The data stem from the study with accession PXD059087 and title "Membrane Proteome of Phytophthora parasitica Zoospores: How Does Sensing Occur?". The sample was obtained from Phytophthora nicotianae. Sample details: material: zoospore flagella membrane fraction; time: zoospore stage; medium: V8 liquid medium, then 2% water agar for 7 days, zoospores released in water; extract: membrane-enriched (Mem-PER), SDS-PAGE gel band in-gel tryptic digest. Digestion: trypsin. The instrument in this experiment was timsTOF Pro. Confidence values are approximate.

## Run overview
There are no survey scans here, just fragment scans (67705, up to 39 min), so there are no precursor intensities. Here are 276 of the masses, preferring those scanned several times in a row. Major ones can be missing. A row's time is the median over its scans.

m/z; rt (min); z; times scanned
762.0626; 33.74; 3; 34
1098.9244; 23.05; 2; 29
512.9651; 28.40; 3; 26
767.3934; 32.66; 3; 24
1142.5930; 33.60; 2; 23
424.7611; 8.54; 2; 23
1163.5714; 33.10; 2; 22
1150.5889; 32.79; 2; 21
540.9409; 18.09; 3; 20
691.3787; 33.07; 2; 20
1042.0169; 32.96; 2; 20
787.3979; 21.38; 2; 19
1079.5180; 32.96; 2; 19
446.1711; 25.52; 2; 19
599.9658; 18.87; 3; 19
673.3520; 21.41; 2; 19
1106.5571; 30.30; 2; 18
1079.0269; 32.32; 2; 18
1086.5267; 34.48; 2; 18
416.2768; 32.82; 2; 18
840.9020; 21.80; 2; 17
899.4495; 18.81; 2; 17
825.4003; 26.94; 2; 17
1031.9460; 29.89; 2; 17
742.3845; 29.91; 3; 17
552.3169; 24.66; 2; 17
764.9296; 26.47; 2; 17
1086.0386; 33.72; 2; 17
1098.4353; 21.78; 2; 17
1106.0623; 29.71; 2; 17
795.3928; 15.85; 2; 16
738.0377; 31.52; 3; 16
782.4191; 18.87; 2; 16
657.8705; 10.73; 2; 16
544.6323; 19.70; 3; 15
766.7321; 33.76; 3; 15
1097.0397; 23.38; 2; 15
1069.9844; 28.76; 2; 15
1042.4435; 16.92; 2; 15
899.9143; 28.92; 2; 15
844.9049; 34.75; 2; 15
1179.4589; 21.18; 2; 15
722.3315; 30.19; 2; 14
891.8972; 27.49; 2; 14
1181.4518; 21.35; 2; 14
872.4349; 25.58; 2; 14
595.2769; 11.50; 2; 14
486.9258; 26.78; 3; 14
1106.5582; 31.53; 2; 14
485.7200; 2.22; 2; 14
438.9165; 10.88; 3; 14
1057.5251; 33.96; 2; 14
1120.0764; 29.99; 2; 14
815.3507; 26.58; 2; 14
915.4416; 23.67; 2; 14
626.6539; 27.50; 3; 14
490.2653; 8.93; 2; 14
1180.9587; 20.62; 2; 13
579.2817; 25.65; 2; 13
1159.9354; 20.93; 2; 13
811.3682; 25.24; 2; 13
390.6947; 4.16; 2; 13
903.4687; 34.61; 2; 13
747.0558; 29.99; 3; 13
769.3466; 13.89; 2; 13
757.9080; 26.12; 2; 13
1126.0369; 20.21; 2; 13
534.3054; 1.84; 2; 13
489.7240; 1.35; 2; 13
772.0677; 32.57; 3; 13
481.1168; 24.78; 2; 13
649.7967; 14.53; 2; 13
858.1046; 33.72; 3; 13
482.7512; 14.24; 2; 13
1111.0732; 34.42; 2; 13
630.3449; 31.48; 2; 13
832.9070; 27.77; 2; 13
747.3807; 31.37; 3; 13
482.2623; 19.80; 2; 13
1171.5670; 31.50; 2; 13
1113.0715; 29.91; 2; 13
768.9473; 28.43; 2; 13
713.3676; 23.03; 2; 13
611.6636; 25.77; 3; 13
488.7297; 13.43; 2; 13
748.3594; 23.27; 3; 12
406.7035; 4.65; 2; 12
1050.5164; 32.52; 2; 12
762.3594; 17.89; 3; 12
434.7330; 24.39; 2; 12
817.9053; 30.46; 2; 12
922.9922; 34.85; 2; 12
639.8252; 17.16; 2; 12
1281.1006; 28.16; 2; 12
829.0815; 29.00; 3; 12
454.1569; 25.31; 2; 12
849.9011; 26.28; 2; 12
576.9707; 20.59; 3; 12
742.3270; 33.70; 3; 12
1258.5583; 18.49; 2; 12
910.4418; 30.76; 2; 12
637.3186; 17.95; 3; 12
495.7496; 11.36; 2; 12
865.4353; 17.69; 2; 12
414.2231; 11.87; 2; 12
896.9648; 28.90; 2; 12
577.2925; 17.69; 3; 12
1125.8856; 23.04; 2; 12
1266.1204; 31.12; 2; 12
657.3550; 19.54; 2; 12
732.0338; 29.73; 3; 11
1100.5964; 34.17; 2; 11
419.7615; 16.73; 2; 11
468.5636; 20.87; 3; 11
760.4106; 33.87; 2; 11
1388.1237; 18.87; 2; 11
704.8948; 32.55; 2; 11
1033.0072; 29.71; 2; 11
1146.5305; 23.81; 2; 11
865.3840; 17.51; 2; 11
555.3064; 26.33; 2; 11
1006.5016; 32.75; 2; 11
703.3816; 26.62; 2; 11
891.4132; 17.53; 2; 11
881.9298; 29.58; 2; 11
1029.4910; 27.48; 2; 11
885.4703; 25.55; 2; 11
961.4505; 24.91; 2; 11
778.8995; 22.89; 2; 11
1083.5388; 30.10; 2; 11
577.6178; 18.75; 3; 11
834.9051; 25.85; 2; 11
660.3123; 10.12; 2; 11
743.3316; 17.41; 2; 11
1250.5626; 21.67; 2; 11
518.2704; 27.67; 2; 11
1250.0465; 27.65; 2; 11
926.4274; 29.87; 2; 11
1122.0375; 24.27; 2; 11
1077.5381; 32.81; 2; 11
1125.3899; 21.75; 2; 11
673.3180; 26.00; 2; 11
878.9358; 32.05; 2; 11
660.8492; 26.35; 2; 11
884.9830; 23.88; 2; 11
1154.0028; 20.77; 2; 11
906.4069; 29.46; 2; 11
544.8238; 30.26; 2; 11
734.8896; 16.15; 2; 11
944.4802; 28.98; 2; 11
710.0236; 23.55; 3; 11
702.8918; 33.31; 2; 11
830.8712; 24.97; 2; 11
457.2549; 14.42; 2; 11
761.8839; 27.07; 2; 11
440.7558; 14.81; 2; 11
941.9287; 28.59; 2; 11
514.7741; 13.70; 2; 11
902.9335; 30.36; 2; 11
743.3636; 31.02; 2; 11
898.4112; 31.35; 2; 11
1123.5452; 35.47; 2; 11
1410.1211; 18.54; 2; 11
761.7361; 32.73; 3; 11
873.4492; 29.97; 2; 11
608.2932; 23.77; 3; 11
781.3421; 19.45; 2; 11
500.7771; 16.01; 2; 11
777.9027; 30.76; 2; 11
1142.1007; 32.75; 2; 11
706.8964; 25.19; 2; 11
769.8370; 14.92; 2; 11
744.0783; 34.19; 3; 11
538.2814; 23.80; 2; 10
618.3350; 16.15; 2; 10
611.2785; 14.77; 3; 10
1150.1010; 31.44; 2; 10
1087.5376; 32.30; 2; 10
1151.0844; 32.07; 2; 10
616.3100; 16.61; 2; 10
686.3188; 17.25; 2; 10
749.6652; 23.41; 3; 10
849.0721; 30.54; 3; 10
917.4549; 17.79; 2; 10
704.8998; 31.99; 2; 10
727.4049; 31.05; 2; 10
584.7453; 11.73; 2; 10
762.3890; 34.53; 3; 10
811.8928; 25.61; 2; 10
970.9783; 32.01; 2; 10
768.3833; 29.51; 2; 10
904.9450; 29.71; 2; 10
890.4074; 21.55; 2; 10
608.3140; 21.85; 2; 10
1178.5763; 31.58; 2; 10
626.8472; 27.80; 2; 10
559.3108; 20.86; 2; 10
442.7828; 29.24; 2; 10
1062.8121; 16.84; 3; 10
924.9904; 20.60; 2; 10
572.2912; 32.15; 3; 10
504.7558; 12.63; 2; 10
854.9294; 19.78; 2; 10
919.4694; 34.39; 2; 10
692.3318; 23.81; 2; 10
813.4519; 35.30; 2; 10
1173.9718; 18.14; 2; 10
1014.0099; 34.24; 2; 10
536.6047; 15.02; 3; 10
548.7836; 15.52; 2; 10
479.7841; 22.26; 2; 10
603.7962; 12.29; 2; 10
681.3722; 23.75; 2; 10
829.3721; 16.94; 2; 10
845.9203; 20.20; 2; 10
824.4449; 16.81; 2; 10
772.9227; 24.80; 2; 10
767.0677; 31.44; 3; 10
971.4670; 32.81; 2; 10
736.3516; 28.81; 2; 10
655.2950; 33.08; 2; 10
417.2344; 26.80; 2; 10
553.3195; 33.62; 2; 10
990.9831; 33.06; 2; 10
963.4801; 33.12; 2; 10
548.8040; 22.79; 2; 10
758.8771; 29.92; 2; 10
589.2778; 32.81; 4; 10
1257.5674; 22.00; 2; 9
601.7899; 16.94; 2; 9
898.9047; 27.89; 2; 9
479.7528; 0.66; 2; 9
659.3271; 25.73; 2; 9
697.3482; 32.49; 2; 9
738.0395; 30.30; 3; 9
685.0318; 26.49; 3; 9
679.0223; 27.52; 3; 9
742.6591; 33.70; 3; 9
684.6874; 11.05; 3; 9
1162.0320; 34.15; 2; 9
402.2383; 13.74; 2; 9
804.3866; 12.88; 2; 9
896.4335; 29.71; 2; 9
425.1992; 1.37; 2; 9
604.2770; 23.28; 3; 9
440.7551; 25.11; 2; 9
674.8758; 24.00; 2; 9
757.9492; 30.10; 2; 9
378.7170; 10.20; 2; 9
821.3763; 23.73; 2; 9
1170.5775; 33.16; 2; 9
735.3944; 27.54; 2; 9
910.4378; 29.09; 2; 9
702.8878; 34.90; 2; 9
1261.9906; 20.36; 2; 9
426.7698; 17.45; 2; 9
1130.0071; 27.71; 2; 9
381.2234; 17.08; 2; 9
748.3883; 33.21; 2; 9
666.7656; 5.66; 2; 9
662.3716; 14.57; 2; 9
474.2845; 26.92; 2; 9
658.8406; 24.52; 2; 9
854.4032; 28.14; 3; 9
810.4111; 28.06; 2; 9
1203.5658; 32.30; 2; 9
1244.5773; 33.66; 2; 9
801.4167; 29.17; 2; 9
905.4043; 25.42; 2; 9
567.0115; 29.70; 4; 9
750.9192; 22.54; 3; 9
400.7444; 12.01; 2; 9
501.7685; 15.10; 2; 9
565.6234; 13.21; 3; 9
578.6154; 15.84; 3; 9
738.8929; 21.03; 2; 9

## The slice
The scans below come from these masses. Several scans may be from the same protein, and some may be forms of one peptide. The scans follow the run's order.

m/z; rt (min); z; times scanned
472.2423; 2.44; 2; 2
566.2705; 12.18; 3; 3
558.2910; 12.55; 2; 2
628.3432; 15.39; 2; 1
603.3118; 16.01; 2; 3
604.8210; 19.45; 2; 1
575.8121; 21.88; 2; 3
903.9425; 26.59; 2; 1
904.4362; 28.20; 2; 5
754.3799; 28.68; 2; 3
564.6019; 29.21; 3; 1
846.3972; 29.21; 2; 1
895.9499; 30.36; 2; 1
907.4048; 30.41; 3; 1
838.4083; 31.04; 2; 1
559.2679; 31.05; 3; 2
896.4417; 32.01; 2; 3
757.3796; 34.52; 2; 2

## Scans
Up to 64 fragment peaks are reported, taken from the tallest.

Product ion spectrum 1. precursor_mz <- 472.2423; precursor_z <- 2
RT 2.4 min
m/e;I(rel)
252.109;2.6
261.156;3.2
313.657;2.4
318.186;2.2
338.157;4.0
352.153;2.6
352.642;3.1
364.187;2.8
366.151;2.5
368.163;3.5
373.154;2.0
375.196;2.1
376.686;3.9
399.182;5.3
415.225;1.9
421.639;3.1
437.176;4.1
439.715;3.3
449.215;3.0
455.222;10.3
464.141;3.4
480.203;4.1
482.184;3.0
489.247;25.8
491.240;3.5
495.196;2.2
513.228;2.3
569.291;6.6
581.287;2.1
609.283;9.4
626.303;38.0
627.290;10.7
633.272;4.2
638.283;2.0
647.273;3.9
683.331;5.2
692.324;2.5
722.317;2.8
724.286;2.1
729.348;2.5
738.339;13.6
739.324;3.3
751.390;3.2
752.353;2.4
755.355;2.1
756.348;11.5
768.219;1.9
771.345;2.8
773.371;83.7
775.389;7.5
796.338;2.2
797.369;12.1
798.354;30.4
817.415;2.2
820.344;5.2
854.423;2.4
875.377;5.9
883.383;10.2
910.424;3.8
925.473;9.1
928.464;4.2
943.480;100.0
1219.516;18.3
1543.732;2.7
Peak assignments:
943.48 precursor
773.37 y_6
626.30 y_5
489.25 y_4
797.37 b_7
756.35 y_6-NH3
609.28 y_5-NH3
569.29 b_5
399.18 b_7 2+
683.33 b_6
261.16 y_2
366.15 int HNN
313.66 y_5 2+
318.19 b_3
375.20 y_3
Peptide call: GIFHNNNK, near certain

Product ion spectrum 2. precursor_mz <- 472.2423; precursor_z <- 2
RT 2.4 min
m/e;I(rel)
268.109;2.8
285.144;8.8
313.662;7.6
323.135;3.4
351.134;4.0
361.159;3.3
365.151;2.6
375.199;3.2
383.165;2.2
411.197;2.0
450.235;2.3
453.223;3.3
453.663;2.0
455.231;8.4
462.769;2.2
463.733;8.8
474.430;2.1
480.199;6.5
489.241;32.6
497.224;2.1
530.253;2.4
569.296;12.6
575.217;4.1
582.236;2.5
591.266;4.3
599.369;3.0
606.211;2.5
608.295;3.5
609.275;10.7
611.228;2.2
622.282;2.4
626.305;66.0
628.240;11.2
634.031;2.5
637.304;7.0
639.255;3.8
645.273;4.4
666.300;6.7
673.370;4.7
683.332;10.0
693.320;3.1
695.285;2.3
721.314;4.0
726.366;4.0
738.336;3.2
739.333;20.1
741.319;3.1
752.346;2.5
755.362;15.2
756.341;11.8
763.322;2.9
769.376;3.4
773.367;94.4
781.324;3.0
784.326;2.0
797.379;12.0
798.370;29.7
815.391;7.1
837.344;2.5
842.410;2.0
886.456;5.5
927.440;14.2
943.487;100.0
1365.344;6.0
The same precursor as scan 1 and at about the same time. The peaks in common include scan 1's b_6, b_7, y_3, y_4, y_5 and y_6.
Peak assignments:
773.37 y_6
626.31 y_5
489.24 y_4
797.38 b_7
756.34 y_6-NH3
609.28 y_5-NH3
683.33 b_6
285.14 b_5 2+
463.73 precursor-NH3 2+
666.30 b_6-NH3
480.20 int HNNN
886.46 y_7
769.38 a_7
375.20 y_3
Peptide call: GIFHNNNK, near certain

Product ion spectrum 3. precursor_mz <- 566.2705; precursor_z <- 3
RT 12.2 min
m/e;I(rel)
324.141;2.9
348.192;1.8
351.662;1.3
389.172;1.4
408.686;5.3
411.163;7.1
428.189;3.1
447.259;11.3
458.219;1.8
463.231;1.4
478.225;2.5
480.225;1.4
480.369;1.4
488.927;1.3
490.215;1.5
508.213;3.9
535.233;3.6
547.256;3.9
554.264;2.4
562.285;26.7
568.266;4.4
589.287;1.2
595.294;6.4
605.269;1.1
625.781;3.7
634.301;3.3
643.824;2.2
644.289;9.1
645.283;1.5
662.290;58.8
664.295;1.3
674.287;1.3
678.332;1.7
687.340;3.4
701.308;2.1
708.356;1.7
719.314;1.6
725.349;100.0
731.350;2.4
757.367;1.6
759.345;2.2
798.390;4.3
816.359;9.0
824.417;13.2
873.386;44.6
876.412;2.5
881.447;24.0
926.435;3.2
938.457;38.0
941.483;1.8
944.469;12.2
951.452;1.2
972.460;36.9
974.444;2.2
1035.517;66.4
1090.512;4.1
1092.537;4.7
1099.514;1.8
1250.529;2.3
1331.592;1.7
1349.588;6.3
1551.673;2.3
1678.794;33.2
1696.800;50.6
Peak assignments:
725.35 y_6
1035.52 y_10
662.29 b_7
1696.80 precursor
873.39 b_10
938.46 y_9
972.46 b_11
562.29 y_5
881.45 y_8
824.42 y_7
447.26 y_4
644.29 b_7-H2O
816.36 b_9
411.16 b_4
595.29 y_12 2+
1349.59 b_14
408.69 b_9 2+
1092.54 y_11
568.27 b_12 2+
508.21 b_5
625.78 b_13 2+
687.34 y_14 2+
428.19 b_10-H2O 2+
731.35 a_8
1250.53 b_13
643.82 y_13 2+
759.35 b_8
348.19 y_3
678.33 y_14-H2O 2+
1331.59 b_14-H2O
463.23 int PPGPGG
480.23 a_5
605.27 b_6
Peptide call: GEHSPPGPGGVYDVSNK, near certain

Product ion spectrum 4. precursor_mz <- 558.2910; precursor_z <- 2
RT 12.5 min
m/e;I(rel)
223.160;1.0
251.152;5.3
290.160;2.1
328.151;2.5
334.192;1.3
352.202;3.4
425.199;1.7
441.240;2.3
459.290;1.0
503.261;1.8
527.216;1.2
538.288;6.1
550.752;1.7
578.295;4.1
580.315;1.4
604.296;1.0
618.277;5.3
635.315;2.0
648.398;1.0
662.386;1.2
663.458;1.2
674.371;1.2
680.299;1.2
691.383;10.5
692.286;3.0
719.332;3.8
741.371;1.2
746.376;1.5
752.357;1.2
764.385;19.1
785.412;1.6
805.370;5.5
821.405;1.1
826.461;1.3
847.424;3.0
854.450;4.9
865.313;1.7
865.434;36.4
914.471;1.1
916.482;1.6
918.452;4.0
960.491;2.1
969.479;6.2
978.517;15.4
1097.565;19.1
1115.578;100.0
Peak assignments:
1115.58 precursor
865.43 y_7
764.39 y_6
978.52 y_8
691.38 b_6
969.48 b_8
538.29 y_4
251.15 b_2
618.28 int PEIYD
854.45 b_7
578.30 b_5
352.20 b_3
847.42 y_7-H2O
328.15 int TPE
960.49 y_8-H2O
425.20 y_3
746.38 y_6-H2O
334.19 b_3-H2O
Peptide call: HLTPEIYDK, near certain

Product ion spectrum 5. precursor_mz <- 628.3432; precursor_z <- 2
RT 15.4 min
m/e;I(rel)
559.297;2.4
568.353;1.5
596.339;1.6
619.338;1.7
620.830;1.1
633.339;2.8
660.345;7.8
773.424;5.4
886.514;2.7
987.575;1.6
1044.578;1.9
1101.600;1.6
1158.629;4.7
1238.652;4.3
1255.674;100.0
Peak assignments:
1255.67 precursor
660.35 y_7
773.42 y_8
1158.63 y_13
886.51 y_9
559.30 y_6
1044.58 y_11
619.34 precursor-H2O 2+
987.58 y_10
596.34 b_7
1101.60 y_12
Peptide call: PGGGTLLTNAGAAR, near certain

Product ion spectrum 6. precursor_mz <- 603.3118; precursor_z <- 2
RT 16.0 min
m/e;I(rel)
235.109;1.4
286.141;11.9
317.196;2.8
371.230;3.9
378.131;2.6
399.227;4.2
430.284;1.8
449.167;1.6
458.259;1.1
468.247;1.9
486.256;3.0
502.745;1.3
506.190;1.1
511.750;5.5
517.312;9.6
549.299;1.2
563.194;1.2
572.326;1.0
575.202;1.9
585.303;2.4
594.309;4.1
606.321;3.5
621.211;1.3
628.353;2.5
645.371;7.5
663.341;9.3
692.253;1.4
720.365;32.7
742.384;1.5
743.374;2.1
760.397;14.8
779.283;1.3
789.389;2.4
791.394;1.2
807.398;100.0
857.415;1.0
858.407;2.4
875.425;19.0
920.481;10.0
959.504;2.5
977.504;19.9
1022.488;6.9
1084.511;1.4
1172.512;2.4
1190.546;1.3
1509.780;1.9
Peak assignments:
807.40 y_9
720.37 y_8
977.50 y_11
286.14 b_3
920.48 y_10
663.34 y_7
399.23 b_4
594.31 precursor-H2O 2+
371.23 a_4
606.32 y_6
486.26 b_5
789.39 y_9-H2O
468.25 b_5-H2O
549.30 y_5
458.26 a_5
Peptide call: DLGISGGGSTVSR, near certain

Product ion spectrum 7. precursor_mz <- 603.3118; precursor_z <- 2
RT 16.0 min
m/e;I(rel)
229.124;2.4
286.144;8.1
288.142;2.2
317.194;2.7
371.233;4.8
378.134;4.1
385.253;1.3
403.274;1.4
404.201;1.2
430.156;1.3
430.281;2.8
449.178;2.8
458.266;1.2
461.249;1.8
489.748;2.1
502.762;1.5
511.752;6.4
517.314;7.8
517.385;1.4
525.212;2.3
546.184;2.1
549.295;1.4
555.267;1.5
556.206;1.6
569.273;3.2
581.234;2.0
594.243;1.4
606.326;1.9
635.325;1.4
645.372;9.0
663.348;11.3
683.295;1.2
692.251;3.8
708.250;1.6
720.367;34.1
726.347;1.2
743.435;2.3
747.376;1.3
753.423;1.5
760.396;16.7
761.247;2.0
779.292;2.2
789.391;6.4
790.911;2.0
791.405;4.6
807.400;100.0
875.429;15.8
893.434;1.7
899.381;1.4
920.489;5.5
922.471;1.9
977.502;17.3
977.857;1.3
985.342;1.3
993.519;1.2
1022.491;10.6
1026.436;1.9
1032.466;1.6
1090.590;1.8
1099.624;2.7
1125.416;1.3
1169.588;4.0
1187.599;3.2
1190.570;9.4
The same precursor as scan 6 and at about the same time. Recurring here: scan 6's b_3, y_5, y_6, y_7, y_8, y_9, y_10 and y_11.
Peak assignments:
807.40 y_9
720.37 y_8
977.50 y_11
663.35 y_7
286.14 b_3
789.39 y_9-H2O
920.49 y_10
371.23 int LGIS
229.12 b_2
606.33 y_6
1090.59 y_12
549.30 y_5
726.35 b_9-H2O
404.20 y_9 2+
Peptide call: DLGISGGGSTVSR, near certain

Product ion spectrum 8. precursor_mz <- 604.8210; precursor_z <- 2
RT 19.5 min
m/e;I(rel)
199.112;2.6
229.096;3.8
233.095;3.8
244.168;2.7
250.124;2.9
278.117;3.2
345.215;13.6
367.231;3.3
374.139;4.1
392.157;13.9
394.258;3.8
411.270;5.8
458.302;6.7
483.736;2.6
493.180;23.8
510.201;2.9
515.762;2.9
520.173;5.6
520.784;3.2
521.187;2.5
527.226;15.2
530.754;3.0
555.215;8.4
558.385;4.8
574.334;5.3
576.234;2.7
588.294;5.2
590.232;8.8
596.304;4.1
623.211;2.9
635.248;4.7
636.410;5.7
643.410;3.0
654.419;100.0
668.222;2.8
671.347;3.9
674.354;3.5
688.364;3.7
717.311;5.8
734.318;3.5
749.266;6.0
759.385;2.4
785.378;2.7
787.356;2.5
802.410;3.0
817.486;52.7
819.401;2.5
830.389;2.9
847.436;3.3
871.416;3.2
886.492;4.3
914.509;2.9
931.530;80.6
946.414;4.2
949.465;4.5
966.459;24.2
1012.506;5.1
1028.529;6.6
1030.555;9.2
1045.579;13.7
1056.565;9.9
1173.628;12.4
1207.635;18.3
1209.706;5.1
Peak assignments:
654.42 y_6
931.53 y_8
817.49 y_7
527.23 a_4
392.16 b_3
1045.58 y_9
345.22 y_3
555.22 b_4
458.30 y_4
1028.53 y_9-NH3
636.41 y_6-H2O
635.25 b_5-NH3
596.30 precursor-NH3 2+
374.14 b_3-H2O
229.10 int NN
734.32 b_6-NH3
278.12 b_2
914.51 y_8-NH3
250.12 a_2
244.17 y_2
Peptide call: YNNYPVLTPK, near certain

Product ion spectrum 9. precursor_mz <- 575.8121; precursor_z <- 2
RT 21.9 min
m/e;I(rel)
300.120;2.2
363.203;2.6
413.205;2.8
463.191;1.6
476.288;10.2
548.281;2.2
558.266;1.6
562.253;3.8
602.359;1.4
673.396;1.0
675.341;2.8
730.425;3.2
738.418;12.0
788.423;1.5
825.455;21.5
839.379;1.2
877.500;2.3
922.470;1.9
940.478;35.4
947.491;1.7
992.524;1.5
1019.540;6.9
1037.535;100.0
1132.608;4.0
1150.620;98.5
Peak assignments:
1037.54 y_9
1150.62 precursor
940.48 y_8
825.46 y_7
738.42 y_6
476.29 y_4
1019.54 y_9-H2O
562.25 int PDSYV
675.34 b_6
413.21 b_4
363.20 y_3
300.12 int PDS
922.47 y_8-H2O
558.27 b_5-H2O
788.42 b_7
Peptide call: LPDSYVISTR, near certain

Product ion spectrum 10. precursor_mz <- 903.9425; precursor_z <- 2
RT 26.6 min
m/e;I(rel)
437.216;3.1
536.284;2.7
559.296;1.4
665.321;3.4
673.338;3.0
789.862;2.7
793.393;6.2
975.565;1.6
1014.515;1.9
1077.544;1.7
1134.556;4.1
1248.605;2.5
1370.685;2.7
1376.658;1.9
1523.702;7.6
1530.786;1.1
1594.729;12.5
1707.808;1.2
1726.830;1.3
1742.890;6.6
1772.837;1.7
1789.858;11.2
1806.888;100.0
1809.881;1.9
Peak assignments:
1806.89 precursor
1594.73 y_14
1523.70 y_13
793.39 y_6
1134.56 y_10
665.32 y_5
437.22 y_3
673.34 b_6
536.28 y_4
1370.69 b_13
1248.61 y_11
1376.66 y_12
1014.52 b_10
1077.54 y_9
559.30 b_5
1707.81 y_15
Peptide call: VIAM(+15.99)QNGGNIQEVFDR, near certain

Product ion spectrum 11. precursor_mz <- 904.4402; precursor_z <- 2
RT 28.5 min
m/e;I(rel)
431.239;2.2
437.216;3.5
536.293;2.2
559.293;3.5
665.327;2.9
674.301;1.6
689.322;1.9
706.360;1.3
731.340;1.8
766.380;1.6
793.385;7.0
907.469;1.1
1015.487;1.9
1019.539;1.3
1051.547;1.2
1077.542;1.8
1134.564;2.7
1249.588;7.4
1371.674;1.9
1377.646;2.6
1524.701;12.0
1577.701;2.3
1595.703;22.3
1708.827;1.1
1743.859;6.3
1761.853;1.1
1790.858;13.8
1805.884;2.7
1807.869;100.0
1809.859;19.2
Against scan 10, the neutral mass is about 1.00 Da heavier. Shared peaks include scan 10's b_5, y_3, y_4, y_5, y_6, y_9 and y_10. Shifted by that mass: scan 10's b_13 to 1371.67, y_11 to 1249.59, y_12 to 1377.65, y_13 to 1524.70, y_14 to 1595.70.
Peak assignments:
1807.87 precursor
1595.70 y_14
1524.70 y_13
1249.59 y_11
793.39 y_6
437.22 y_3
559.29 b_5
665.33 y_5
1134.56 y_10
1377.65 y_12
1577.70 y_14-H2O
431.24 b_4
536.29 y_4
689.32 y_12 2+
1015.49 b_10
1371.67 b_13
731.34 b_7
1077.54 y_9
1708.83 y_15
Peptide call: VIAM(+15.99)QN(+0.98)GGNIQEVFDR, near certain

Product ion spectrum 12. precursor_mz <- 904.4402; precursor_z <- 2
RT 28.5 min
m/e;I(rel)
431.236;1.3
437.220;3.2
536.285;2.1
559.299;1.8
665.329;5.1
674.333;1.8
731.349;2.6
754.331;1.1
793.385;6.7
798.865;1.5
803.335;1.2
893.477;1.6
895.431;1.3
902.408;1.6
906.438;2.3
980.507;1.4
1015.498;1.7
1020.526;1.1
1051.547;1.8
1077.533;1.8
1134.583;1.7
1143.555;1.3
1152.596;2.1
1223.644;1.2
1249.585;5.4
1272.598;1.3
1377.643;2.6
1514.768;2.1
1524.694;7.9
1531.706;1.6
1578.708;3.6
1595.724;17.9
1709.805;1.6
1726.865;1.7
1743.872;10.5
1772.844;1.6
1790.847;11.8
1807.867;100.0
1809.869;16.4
The same precursor as scan 11 and at about the same time. The peaks in common include that scan's y_5, y_6, y_9, y_10, y_11, y_12, y_13 and y_14.
Peak assignments:
1807.87 precursor
1595.72 y_14
1524.69 y_13
793.39 y_6
1249.59 y_11
665.33 y_5
1578.71 y_14-NH3
437.22 y_3
1377.64 y_12
731.35 b_7
536.29 y_4
1077.53 y_9
674.33 b_6
559.30 b_5
1134.58 y_10
1015.50 b_10
902.41 b_9
1143.56 b_11
1272.60 b_12
895.43 precursor-H2O 2+
431.24 b_4
1020.53 y_8
754.33 y_13-NH3 2+
Peptide call: VIAM(+15.99)QN(+0.98)GGNIQEVFDR, near certain

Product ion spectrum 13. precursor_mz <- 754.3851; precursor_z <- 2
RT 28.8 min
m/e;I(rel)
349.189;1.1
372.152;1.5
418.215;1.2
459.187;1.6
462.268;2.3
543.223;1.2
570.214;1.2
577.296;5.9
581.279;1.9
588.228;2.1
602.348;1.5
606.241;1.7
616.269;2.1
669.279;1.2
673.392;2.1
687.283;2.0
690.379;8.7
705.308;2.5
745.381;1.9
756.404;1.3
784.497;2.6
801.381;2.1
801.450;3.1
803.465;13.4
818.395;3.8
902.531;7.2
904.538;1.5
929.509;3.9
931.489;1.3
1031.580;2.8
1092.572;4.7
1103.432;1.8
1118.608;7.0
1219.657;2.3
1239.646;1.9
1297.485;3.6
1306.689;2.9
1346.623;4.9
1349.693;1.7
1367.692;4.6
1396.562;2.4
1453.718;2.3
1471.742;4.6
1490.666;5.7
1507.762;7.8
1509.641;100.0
Peak assignments:
803.47 y_7
690.38 y_6
1507.76 precursor
902.53 y_8
1118.61 y_10
577.30 y_5
818.40 b_8
1306.69 y_12
1031.58 y_9
705.31 b_7
462.27 y_4
1219.66 y_11
588.23 b_6-H2O
745.38 precursor-H2O 2+
606.24 b_6
459.19 b_5-H2O
372.15 b_4-H2O
349.19 y_3
Peptide call: SNSTSEVLLDISSR, near certain

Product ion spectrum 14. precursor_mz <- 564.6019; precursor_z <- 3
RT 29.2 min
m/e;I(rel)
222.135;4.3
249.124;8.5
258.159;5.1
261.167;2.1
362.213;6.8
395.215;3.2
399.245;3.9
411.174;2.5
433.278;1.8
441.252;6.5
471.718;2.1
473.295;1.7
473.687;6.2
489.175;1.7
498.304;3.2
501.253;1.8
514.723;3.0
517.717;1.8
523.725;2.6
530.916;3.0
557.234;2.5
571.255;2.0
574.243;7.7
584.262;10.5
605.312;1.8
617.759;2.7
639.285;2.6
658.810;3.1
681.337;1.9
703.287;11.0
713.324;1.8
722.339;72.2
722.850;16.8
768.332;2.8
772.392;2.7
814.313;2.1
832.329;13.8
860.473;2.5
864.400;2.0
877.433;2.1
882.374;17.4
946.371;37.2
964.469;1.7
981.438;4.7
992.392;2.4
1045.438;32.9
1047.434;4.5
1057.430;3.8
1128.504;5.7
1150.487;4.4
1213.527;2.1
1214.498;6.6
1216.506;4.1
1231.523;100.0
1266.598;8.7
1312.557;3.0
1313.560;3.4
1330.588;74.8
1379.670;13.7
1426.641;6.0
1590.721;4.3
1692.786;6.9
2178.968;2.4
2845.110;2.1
Peak assignments:
1231.52 y_9
1330.59 y_10
722.34 y_11 2+
946.37 y_7
1045.44 y_8
882.37 y_7-CH4SO
832.33 y_6
1379.67 y_11-CH4SO
703.29 y_5
1266.60 y_10-CH4SO
249.12 b_2
574.24 y_4
362.21 b_3
1214.50 y_9-NH3
473.69 y_7 2+
1426.64 y_11-NH3
258.16 y_2-CH4SO
981.44 y_8-CH4SO
1590.72 y_12
1313.56 y_10-NH3
395.22 y_3-CH4SO
530.92 y_12 3+
768.33 y_6-CH4SO
639.29 y_5-CH4SO
860.47 b_7
814.31 y_6-H2O
Peptide call: TFLVWVNEEDHM(+15.99)R, near certain

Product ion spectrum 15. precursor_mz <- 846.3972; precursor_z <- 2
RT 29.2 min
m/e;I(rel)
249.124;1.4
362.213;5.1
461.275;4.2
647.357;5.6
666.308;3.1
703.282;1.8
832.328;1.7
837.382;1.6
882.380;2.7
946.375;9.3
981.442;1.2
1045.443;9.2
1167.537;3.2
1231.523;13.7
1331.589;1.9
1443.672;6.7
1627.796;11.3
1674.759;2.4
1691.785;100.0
Same neutral mass as scan 14, in a different charge state and at about the same time. Shared peaks include scan 14's b_2, b_3, y_5, y_6, y_7, y_8 and y_9.
Peak assignments:
1691.79 precursor
1231.52 y_9
946.38 y_7
1045.44 y_8
1443.67 y_11
647.36 b_5
362.21 b_3
461.28 b_4
703.28 y_5
832.33 y_6
837.38 precursor-H2O 2+
249.12 b_2
981.44 y_8-CH4SO
Peptide call: TFLVWVNEEDHM(+15.99)R, near certain

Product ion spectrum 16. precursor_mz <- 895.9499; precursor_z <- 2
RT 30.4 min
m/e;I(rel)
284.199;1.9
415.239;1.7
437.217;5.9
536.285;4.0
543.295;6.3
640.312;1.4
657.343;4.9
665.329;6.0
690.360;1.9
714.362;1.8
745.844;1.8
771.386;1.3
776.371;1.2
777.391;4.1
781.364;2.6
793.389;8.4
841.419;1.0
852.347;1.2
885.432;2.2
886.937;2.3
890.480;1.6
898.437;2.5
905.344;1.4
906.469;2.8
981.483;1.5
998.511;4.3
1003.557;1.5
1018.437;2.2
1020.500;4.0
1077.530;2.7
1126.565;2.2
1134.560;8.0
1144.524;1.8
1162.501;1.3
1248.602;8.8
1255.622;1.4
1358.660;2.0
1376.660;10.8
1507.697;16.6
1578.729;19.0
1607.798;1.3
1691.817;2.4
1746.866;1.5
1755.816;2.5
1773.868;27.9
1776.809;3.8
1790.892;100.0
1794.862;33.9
Relative to scan 10, the neutral mass is about 15.99 Da lighter. Recurring here: scan 10's y_3, y_4, y_5, y_6, y_9, y_10, y_11 and y_12. Moved by the same mass: scan 10's b_6 to 657.34, b_10 to 998.51, y_13 to 1507.70, y_14 to 1578.73, y_15 to 1691.82.
Peak assignments:
1790.89 precursor
1578.73 y_14
1507.70 y_13
1376.66 y_12
1248.60 y_11
793.39 y_6
1134.56 y_10
543.30 b_5
665.33 y_5
437.22 y_3
657.34 b_6
998.51 b_10
1020.50 y_8
536.29 y_4
906.47 y_7
1077.53 y_9
781.36 y_14-NH3 2+
1691.82 y_15
886.94 precursor-H2O 2+
885.43 b_9
1126.57 b_11
1358.66 y_12-H2O
284.20 b_3
745.84 y_13-NH3 2+
714.36 b_7
415.24 b_4
981.48 b_10-NH3
640.31 b_6-NH3
1255.62 b_12
771.39 b_8
776.37 y_6-NH3
Peptide call: VIAMQNGGNIQEVFDR, near certain

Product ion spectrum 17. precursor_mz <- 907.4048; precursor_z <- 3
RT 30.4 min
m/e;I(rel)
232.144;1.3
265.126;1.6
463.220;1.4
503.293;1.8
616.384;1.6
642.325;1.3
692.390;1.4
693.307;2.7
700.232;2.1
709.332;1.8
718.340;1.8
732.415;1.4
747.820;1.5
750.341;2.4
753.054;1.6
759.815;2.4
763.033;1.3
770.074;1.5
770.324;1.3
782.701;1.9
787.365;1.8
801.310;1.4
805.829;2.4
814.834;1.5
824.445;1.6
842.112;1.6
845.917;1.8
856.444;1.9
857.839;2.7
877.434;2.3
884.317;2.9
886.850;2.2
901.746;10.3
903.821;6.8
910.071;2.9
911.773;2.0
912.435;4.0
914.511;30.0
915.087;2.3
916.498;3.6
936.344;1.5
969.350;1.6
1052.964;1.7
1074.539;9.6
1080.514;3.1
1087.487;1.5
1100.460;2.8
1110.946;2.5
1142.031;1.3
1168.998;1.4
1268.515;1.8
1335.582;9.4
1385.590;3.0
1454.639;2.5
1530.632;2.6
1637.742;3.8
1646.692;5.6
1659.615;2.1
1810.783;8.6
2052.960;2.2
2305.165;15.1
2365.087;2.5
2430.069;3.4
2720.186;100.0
Peak assignments:
914.51 y_9
901.75 precursor-NH3 3+
1074.54 y_10
1646.69 b_13
1385.59 b_11
1100.46 b_18-H2O 2+
693.31 b_11 2+
700.23 b_5-H2O
709.33 y_13-NH3 2+
503.29 y_5
1268.52 b_10-H2O
969.35 b_7
616.38 y_6
814.83 b_13-H2O 2+
Peptide call: EYM(+15.99)YDNHLGFVC(+57.02)TC(+57.02)PSNLGTGLR, very likely

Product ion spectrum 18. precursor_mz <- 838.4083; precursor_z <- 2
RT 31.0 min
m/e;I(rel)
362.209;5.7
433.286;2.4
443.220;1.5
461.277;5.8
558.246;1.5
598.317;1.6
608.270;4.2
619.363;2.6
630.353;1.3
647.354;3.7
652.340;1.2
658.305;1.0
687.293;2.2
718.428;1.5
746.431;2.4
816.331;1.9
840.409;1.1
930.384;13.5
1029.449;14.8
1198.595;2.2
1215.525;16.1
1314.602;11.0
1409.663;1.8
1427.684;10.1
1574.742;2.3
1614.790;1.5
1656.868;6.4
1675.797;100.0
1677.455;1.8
Against scan 15, the neutral mass is about 15.98 Da lighter. Shared peaks include that scan's b_3, b_4 and b_5. Moved by the same mass: that scan's y_5 to 687.29, y_6 to 816.33, y_7 to 930.38, y_8 to 1029.45, y_9 to 1215.53.
Peak assignments:
1675.80 precursor
1215.53 y_9
1029.45 y_8
930.38 y_7
1314.60 y_10
1427.68 y_11
461.28 b_4
362.21 b_3
608.27 y_9 2+
647.35 b_5
619.36 a_5
746.43 b_6
433.29 a_4
1574.74 y_12
687.29 y_5
816.33 y_6
1409.66 y_11-H2O
443.22 y_3
558.25 y_4
718.43 a_6
Peptide call: TFLVWVNEEDHMR, near certain

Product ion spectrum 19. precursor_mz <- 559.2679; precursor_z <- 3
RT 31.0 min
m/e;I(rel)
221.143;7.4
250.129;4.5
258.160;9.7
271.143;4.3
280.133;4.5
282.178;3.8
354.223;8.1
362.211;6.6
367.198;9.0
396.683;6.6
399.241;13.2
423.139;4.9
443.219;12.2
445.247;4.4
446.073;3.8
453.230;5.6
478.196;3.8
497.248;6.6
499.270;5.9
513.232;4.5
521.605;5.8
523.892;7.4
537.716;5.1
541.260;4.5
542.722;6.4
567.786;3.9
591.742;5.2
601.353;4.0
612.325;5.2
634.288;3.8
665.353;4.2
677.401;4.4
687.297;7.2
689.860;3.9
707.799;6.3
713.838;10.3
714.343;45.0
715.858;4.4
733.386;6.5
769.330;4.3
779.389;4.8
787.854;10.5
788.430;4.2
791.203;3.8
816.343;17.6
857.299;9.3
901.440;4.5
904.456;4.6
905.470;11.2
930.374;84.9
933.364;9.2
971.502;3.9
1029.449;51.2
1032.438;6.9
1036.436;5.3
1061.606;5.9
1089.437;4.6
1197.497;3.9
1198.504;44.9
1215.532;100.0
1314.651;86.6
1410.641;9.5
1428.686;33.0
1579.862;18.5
Same neutral mass as scan 18, at another charge and at about the same time. Recurring here: scan 18's b_3, y_3, y_5, y_6, y_7, y_8 and y_9.
Peak assignments:
1215.53 y_9
930.37 y_7
1029.45 y_8
714.34 y_11 2+
1198.50 y_9-NH3
816.34 y_6
399.24 int LVW
443.22 y_3
1410.64 y_11-NH3
687.30 y_5
362.21 b_3
499.27 int VWVN
971.50 b_8-H2O
1197.50 y_9-H2O
Peptide call: TFLVWVNEEDHMR, near certain

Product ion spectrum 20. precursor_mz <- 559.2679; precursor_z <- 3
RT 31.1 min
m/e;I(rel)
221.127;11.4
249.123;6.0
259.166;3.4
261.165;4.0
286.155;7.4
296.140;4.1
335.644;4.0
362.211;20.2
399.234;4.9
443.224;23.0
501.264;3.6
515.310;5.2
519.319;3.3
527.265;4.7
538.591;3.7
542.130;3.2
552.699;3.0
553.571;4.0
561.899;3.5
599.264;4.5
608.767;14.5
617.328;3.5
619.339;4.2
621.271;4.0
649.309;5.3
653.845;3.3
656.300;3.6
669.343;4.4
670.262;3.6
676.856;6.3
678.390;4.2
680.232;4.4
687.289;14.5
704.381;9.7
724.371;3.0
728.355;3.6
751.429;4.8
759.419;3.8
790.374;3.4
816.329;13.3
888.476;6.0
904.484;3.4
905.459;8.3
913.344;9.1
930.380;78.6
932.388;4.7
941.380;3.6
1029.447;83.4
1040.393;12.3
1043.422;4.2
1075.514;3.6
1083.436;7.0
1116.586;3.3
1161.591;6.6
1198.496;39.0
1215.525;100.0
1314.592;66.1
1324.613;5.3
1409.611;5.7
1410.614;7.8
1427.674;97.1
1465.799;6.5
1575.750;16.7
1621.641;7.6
The same precursor as scan 19 and at about the same time. Recurring here: scan 19's b_3, y_3, y_5, y_6, y_7, y_8 and y_9.
Peak assignments:
1215.53 y_9
1427.67 y_11
1029.45 y_8
930.38 y_7
1314.59 y_10
1198.50 y_9-NH3
443.22 y_3
362.21 b_3
687.29 y_5
816.33 y_6
221.13 a_2
913.34 y_7-NH3
286.16 int VW
249.12 b_2
599.26 y_9-H2O 2+
670.26 y_5-NH3
Peptide call: TFLVWVNEEDHMR, near certain

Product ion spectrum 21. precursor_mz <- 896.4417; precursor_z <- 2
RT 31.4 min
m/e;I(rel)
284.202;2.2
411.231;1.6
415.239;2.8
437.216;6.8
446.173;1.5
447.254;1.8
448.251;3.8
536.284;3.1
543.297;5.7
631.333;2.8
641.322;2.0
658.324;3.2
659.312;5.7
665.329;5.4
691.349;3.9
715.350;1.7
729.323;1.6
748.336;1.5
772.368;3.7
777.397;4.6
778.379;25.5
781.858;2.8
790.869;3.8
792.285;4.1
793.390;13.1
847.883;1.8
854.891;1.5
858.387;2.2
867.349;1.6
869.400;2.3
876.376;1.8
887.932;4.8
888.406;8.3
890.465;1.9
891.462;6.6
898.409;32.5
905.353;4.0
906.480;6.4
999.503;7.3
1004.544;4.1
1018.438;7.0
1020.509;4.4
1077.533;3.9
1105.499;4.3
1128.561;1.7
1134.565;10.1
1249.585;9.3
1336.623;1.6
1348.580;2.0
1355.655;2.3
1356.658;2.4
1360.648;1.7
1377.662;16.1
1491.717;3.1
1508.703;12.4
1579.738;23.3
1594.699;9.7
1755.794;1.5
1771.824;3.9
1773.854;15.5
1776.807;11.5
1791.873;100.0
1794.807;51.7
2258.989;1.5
Against scan 16, the neutral mass is about 0.98 Da heavier. The peaks in common include that scan's y_3, y_4, y_5, y_6, y_7, y_8, y_9 and y_10. Moved by the same mass: that scan's b_6 to 658.32, b_7 to 715.35, b_8 to 772.37, b_10 to 999.50, y_11 to 1249.59.
Peak assignments:
1791.87 precursor
1579.74 y_14
1377.66 y_12
793.39 y_6
1508.70 y_13
1134.57 y_10
1249.59 y_11
999.50 b_10
437.22 y_3
906.48 y_7
543.30 b_5
665.33 y_5
887.93 precursor-NH3 2+
1020.51 y_8
1077.53 y_9
772.37 b_8
658.32 b_6
536.28 y_4
415.24 b_4
781.86 y_14-NH3 2+
1356.66 b_13 isotope
1355.66 b_13
284.20 b_3
715.35 b_7
446.17 int AMQN(+0.98)
Peptide call: VIAMQN(+0.98)GGNIQEVFDR, near certain

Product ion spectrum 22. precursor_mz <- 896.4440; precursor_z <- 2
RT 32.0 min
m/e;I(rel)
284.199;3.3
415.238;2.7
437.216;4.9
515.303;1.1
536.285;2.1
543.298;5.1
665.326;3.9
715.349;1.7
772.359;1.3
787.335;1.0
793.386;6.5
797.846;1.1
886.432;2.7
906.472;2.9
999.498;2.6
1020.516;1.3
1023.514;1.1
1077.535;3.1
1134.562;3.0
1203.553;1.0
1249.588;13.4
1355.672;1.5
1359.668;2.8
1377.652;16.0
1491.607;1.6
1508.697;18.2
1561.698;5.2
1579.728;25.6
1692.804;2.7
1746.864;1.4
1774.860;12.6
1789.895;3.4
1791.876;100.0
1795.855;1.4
The same precursor as scan 21. The peaks in common include scan 21's y_7, y_8, y_9, y_10, y_11, y_12, y_13 and y_14.
Peak assignments:
1791.88 precursor
1579.73 y_14
1508.70 y_13
1377.65 y_12
1249.59 y_11
793.39 y_6
1561.70 y_14-H2O
543.30 b_5
437.22 y_3
665.33 y_5
284.20 b_3
1077.54 y_9
1134.56 y_10
906.47 y_7
415.24 b_4
1692.80 y_15
999.50 b_10
536.29 y_4
715.35 b_7
1355.67 b_13
772.36 b_8
1020.52 y_8
515.30 a_5
Peptide call: VIAMQN(+0.98)GGNIQEVFDR, near certain

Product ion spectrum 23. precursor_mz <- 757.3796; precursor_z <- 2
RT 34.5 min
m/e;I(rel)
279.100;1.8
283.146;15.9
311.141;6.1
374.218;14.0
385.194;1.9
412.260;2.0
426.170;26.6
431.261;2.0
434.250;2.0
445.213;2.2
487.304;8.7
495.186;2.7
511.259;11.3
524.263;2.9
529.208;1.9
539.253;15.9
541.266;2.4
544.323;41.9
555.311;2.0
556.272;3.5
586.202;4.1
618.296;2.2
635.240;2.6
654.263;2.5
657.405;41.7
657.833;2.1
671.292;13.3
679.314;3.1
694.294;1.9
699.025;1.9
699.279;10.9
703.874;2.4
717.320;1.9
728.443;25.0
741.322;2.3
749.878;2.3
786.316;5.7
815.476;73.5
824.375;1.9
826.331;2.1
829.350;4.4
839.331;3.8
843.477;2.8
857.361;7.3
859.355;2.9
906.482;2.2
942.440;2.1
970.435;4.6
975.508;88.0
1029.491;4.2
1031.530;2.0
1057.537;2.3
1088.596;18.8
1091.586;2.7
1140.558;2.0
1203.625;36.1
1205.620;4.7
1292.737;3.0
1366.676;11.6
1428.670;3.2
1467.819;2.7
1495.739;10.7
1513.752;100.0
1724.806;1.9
Peak assignments:
1513.75 precursor
975.51 y_9
815.48 y_8
544.32 y_5
657.41 y_6
1203.63 y_11
426.17 b_3
728.44 y_7
1088.60 y_10
539.25 b_4
283.15 a_2
374.22 y_3
671.29 a_5
1366.68 y_12
511.26 a_4
699.28 b_5
487.30 y_4
857.36 b_7
311.14 b_2
786.32 b_6
970.44 b_8
839.33 b_7-H2O
942.44 a_8
1140.56 b_10
412.26 int LGLQ
279.10 int YD
Peptide call: FYDLC(+57.02)SALGLQAR, near certain

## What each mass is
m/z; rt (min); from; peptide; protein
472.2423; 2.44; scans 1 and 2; GIFHNNNK; Creatine kinase (W2LGV0)
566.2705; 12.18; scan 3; GEHSPPGPGGVYDVSNK; Creatine kinase (W2LGV0)
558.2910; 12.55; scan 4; HLTPEIYDK; Creatine kinase (W2LGV0)
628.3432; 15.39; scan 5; PGGGTLLTNAGAAR; Creatine kinase (W2LGV0)
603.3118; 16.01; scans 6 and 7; DLGISGGGSTVSR; Creatine kinase (W2LGV0)
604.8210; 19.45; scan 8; YNNYPVLTPK; Creatine kinase (W2LGV0)
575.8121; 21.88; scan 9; LPDSYVISTR; Creatine kinase (W2LGV0)
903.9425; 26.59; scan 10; VIAM(+15.99)QNGGNIQEVFDR; Creatine kinase (W2LGV0)
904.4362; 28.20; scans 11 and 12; VIAM(+15.99)QN(+0.98)GGNIQEVFDR; Creatine kinase (W2LGV0)
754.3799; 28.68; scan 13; SNSTSEVLLDISSR; Creatine kinase (W2LGV0)
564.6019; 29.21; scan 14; TFLVWVNEEDHM(+15.99)R; Creatine kinase (W2LGV0)
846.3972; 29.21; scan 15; TFLVWVNEEDHM(+15.99)R; Creatine kinase (W2LGV0)
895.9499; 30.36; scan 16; VIAMQNGGNIQEVFDR; Creatine kinase (W2LGV0)
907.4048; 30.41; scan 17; EYM(+15.99)YDNHLGFVC(+57.02)TC(+57.02)PSNLGTGLR; Creatine kinase (W2LGV0)
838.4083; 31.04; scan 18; TFLVWVNEEDHMR; Creatine kinase (W2LGV0)
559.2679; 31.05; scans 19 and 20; TFLVWVNEEDHMR; Creatine kinase (W2LGV0)
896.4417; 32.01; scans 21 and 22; VIAMQN(+0.98)GGNIQEVFDR; Creatine kinase (W2LGV0)
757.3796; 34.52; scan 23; FYDLC(+57.02)SALGLQAR; Creatine kinase (W2LGV0)

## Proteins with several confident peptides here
- Scans 1, 2, 3, 4, 5, 6, 7, 8, 9, 10, 11, 12, 13, 14, 15, 16, 17, 18, 19, 20, 21, 22 and 23: 12 peptides of Creatine kinase (L917_05879, W2LGV0). These scans cover residues 66-79, 86-98, 101-110, 118-126, 200-209, 276-289, 296-332, 350-372, 389-401 and 405-421 of its 464 residues.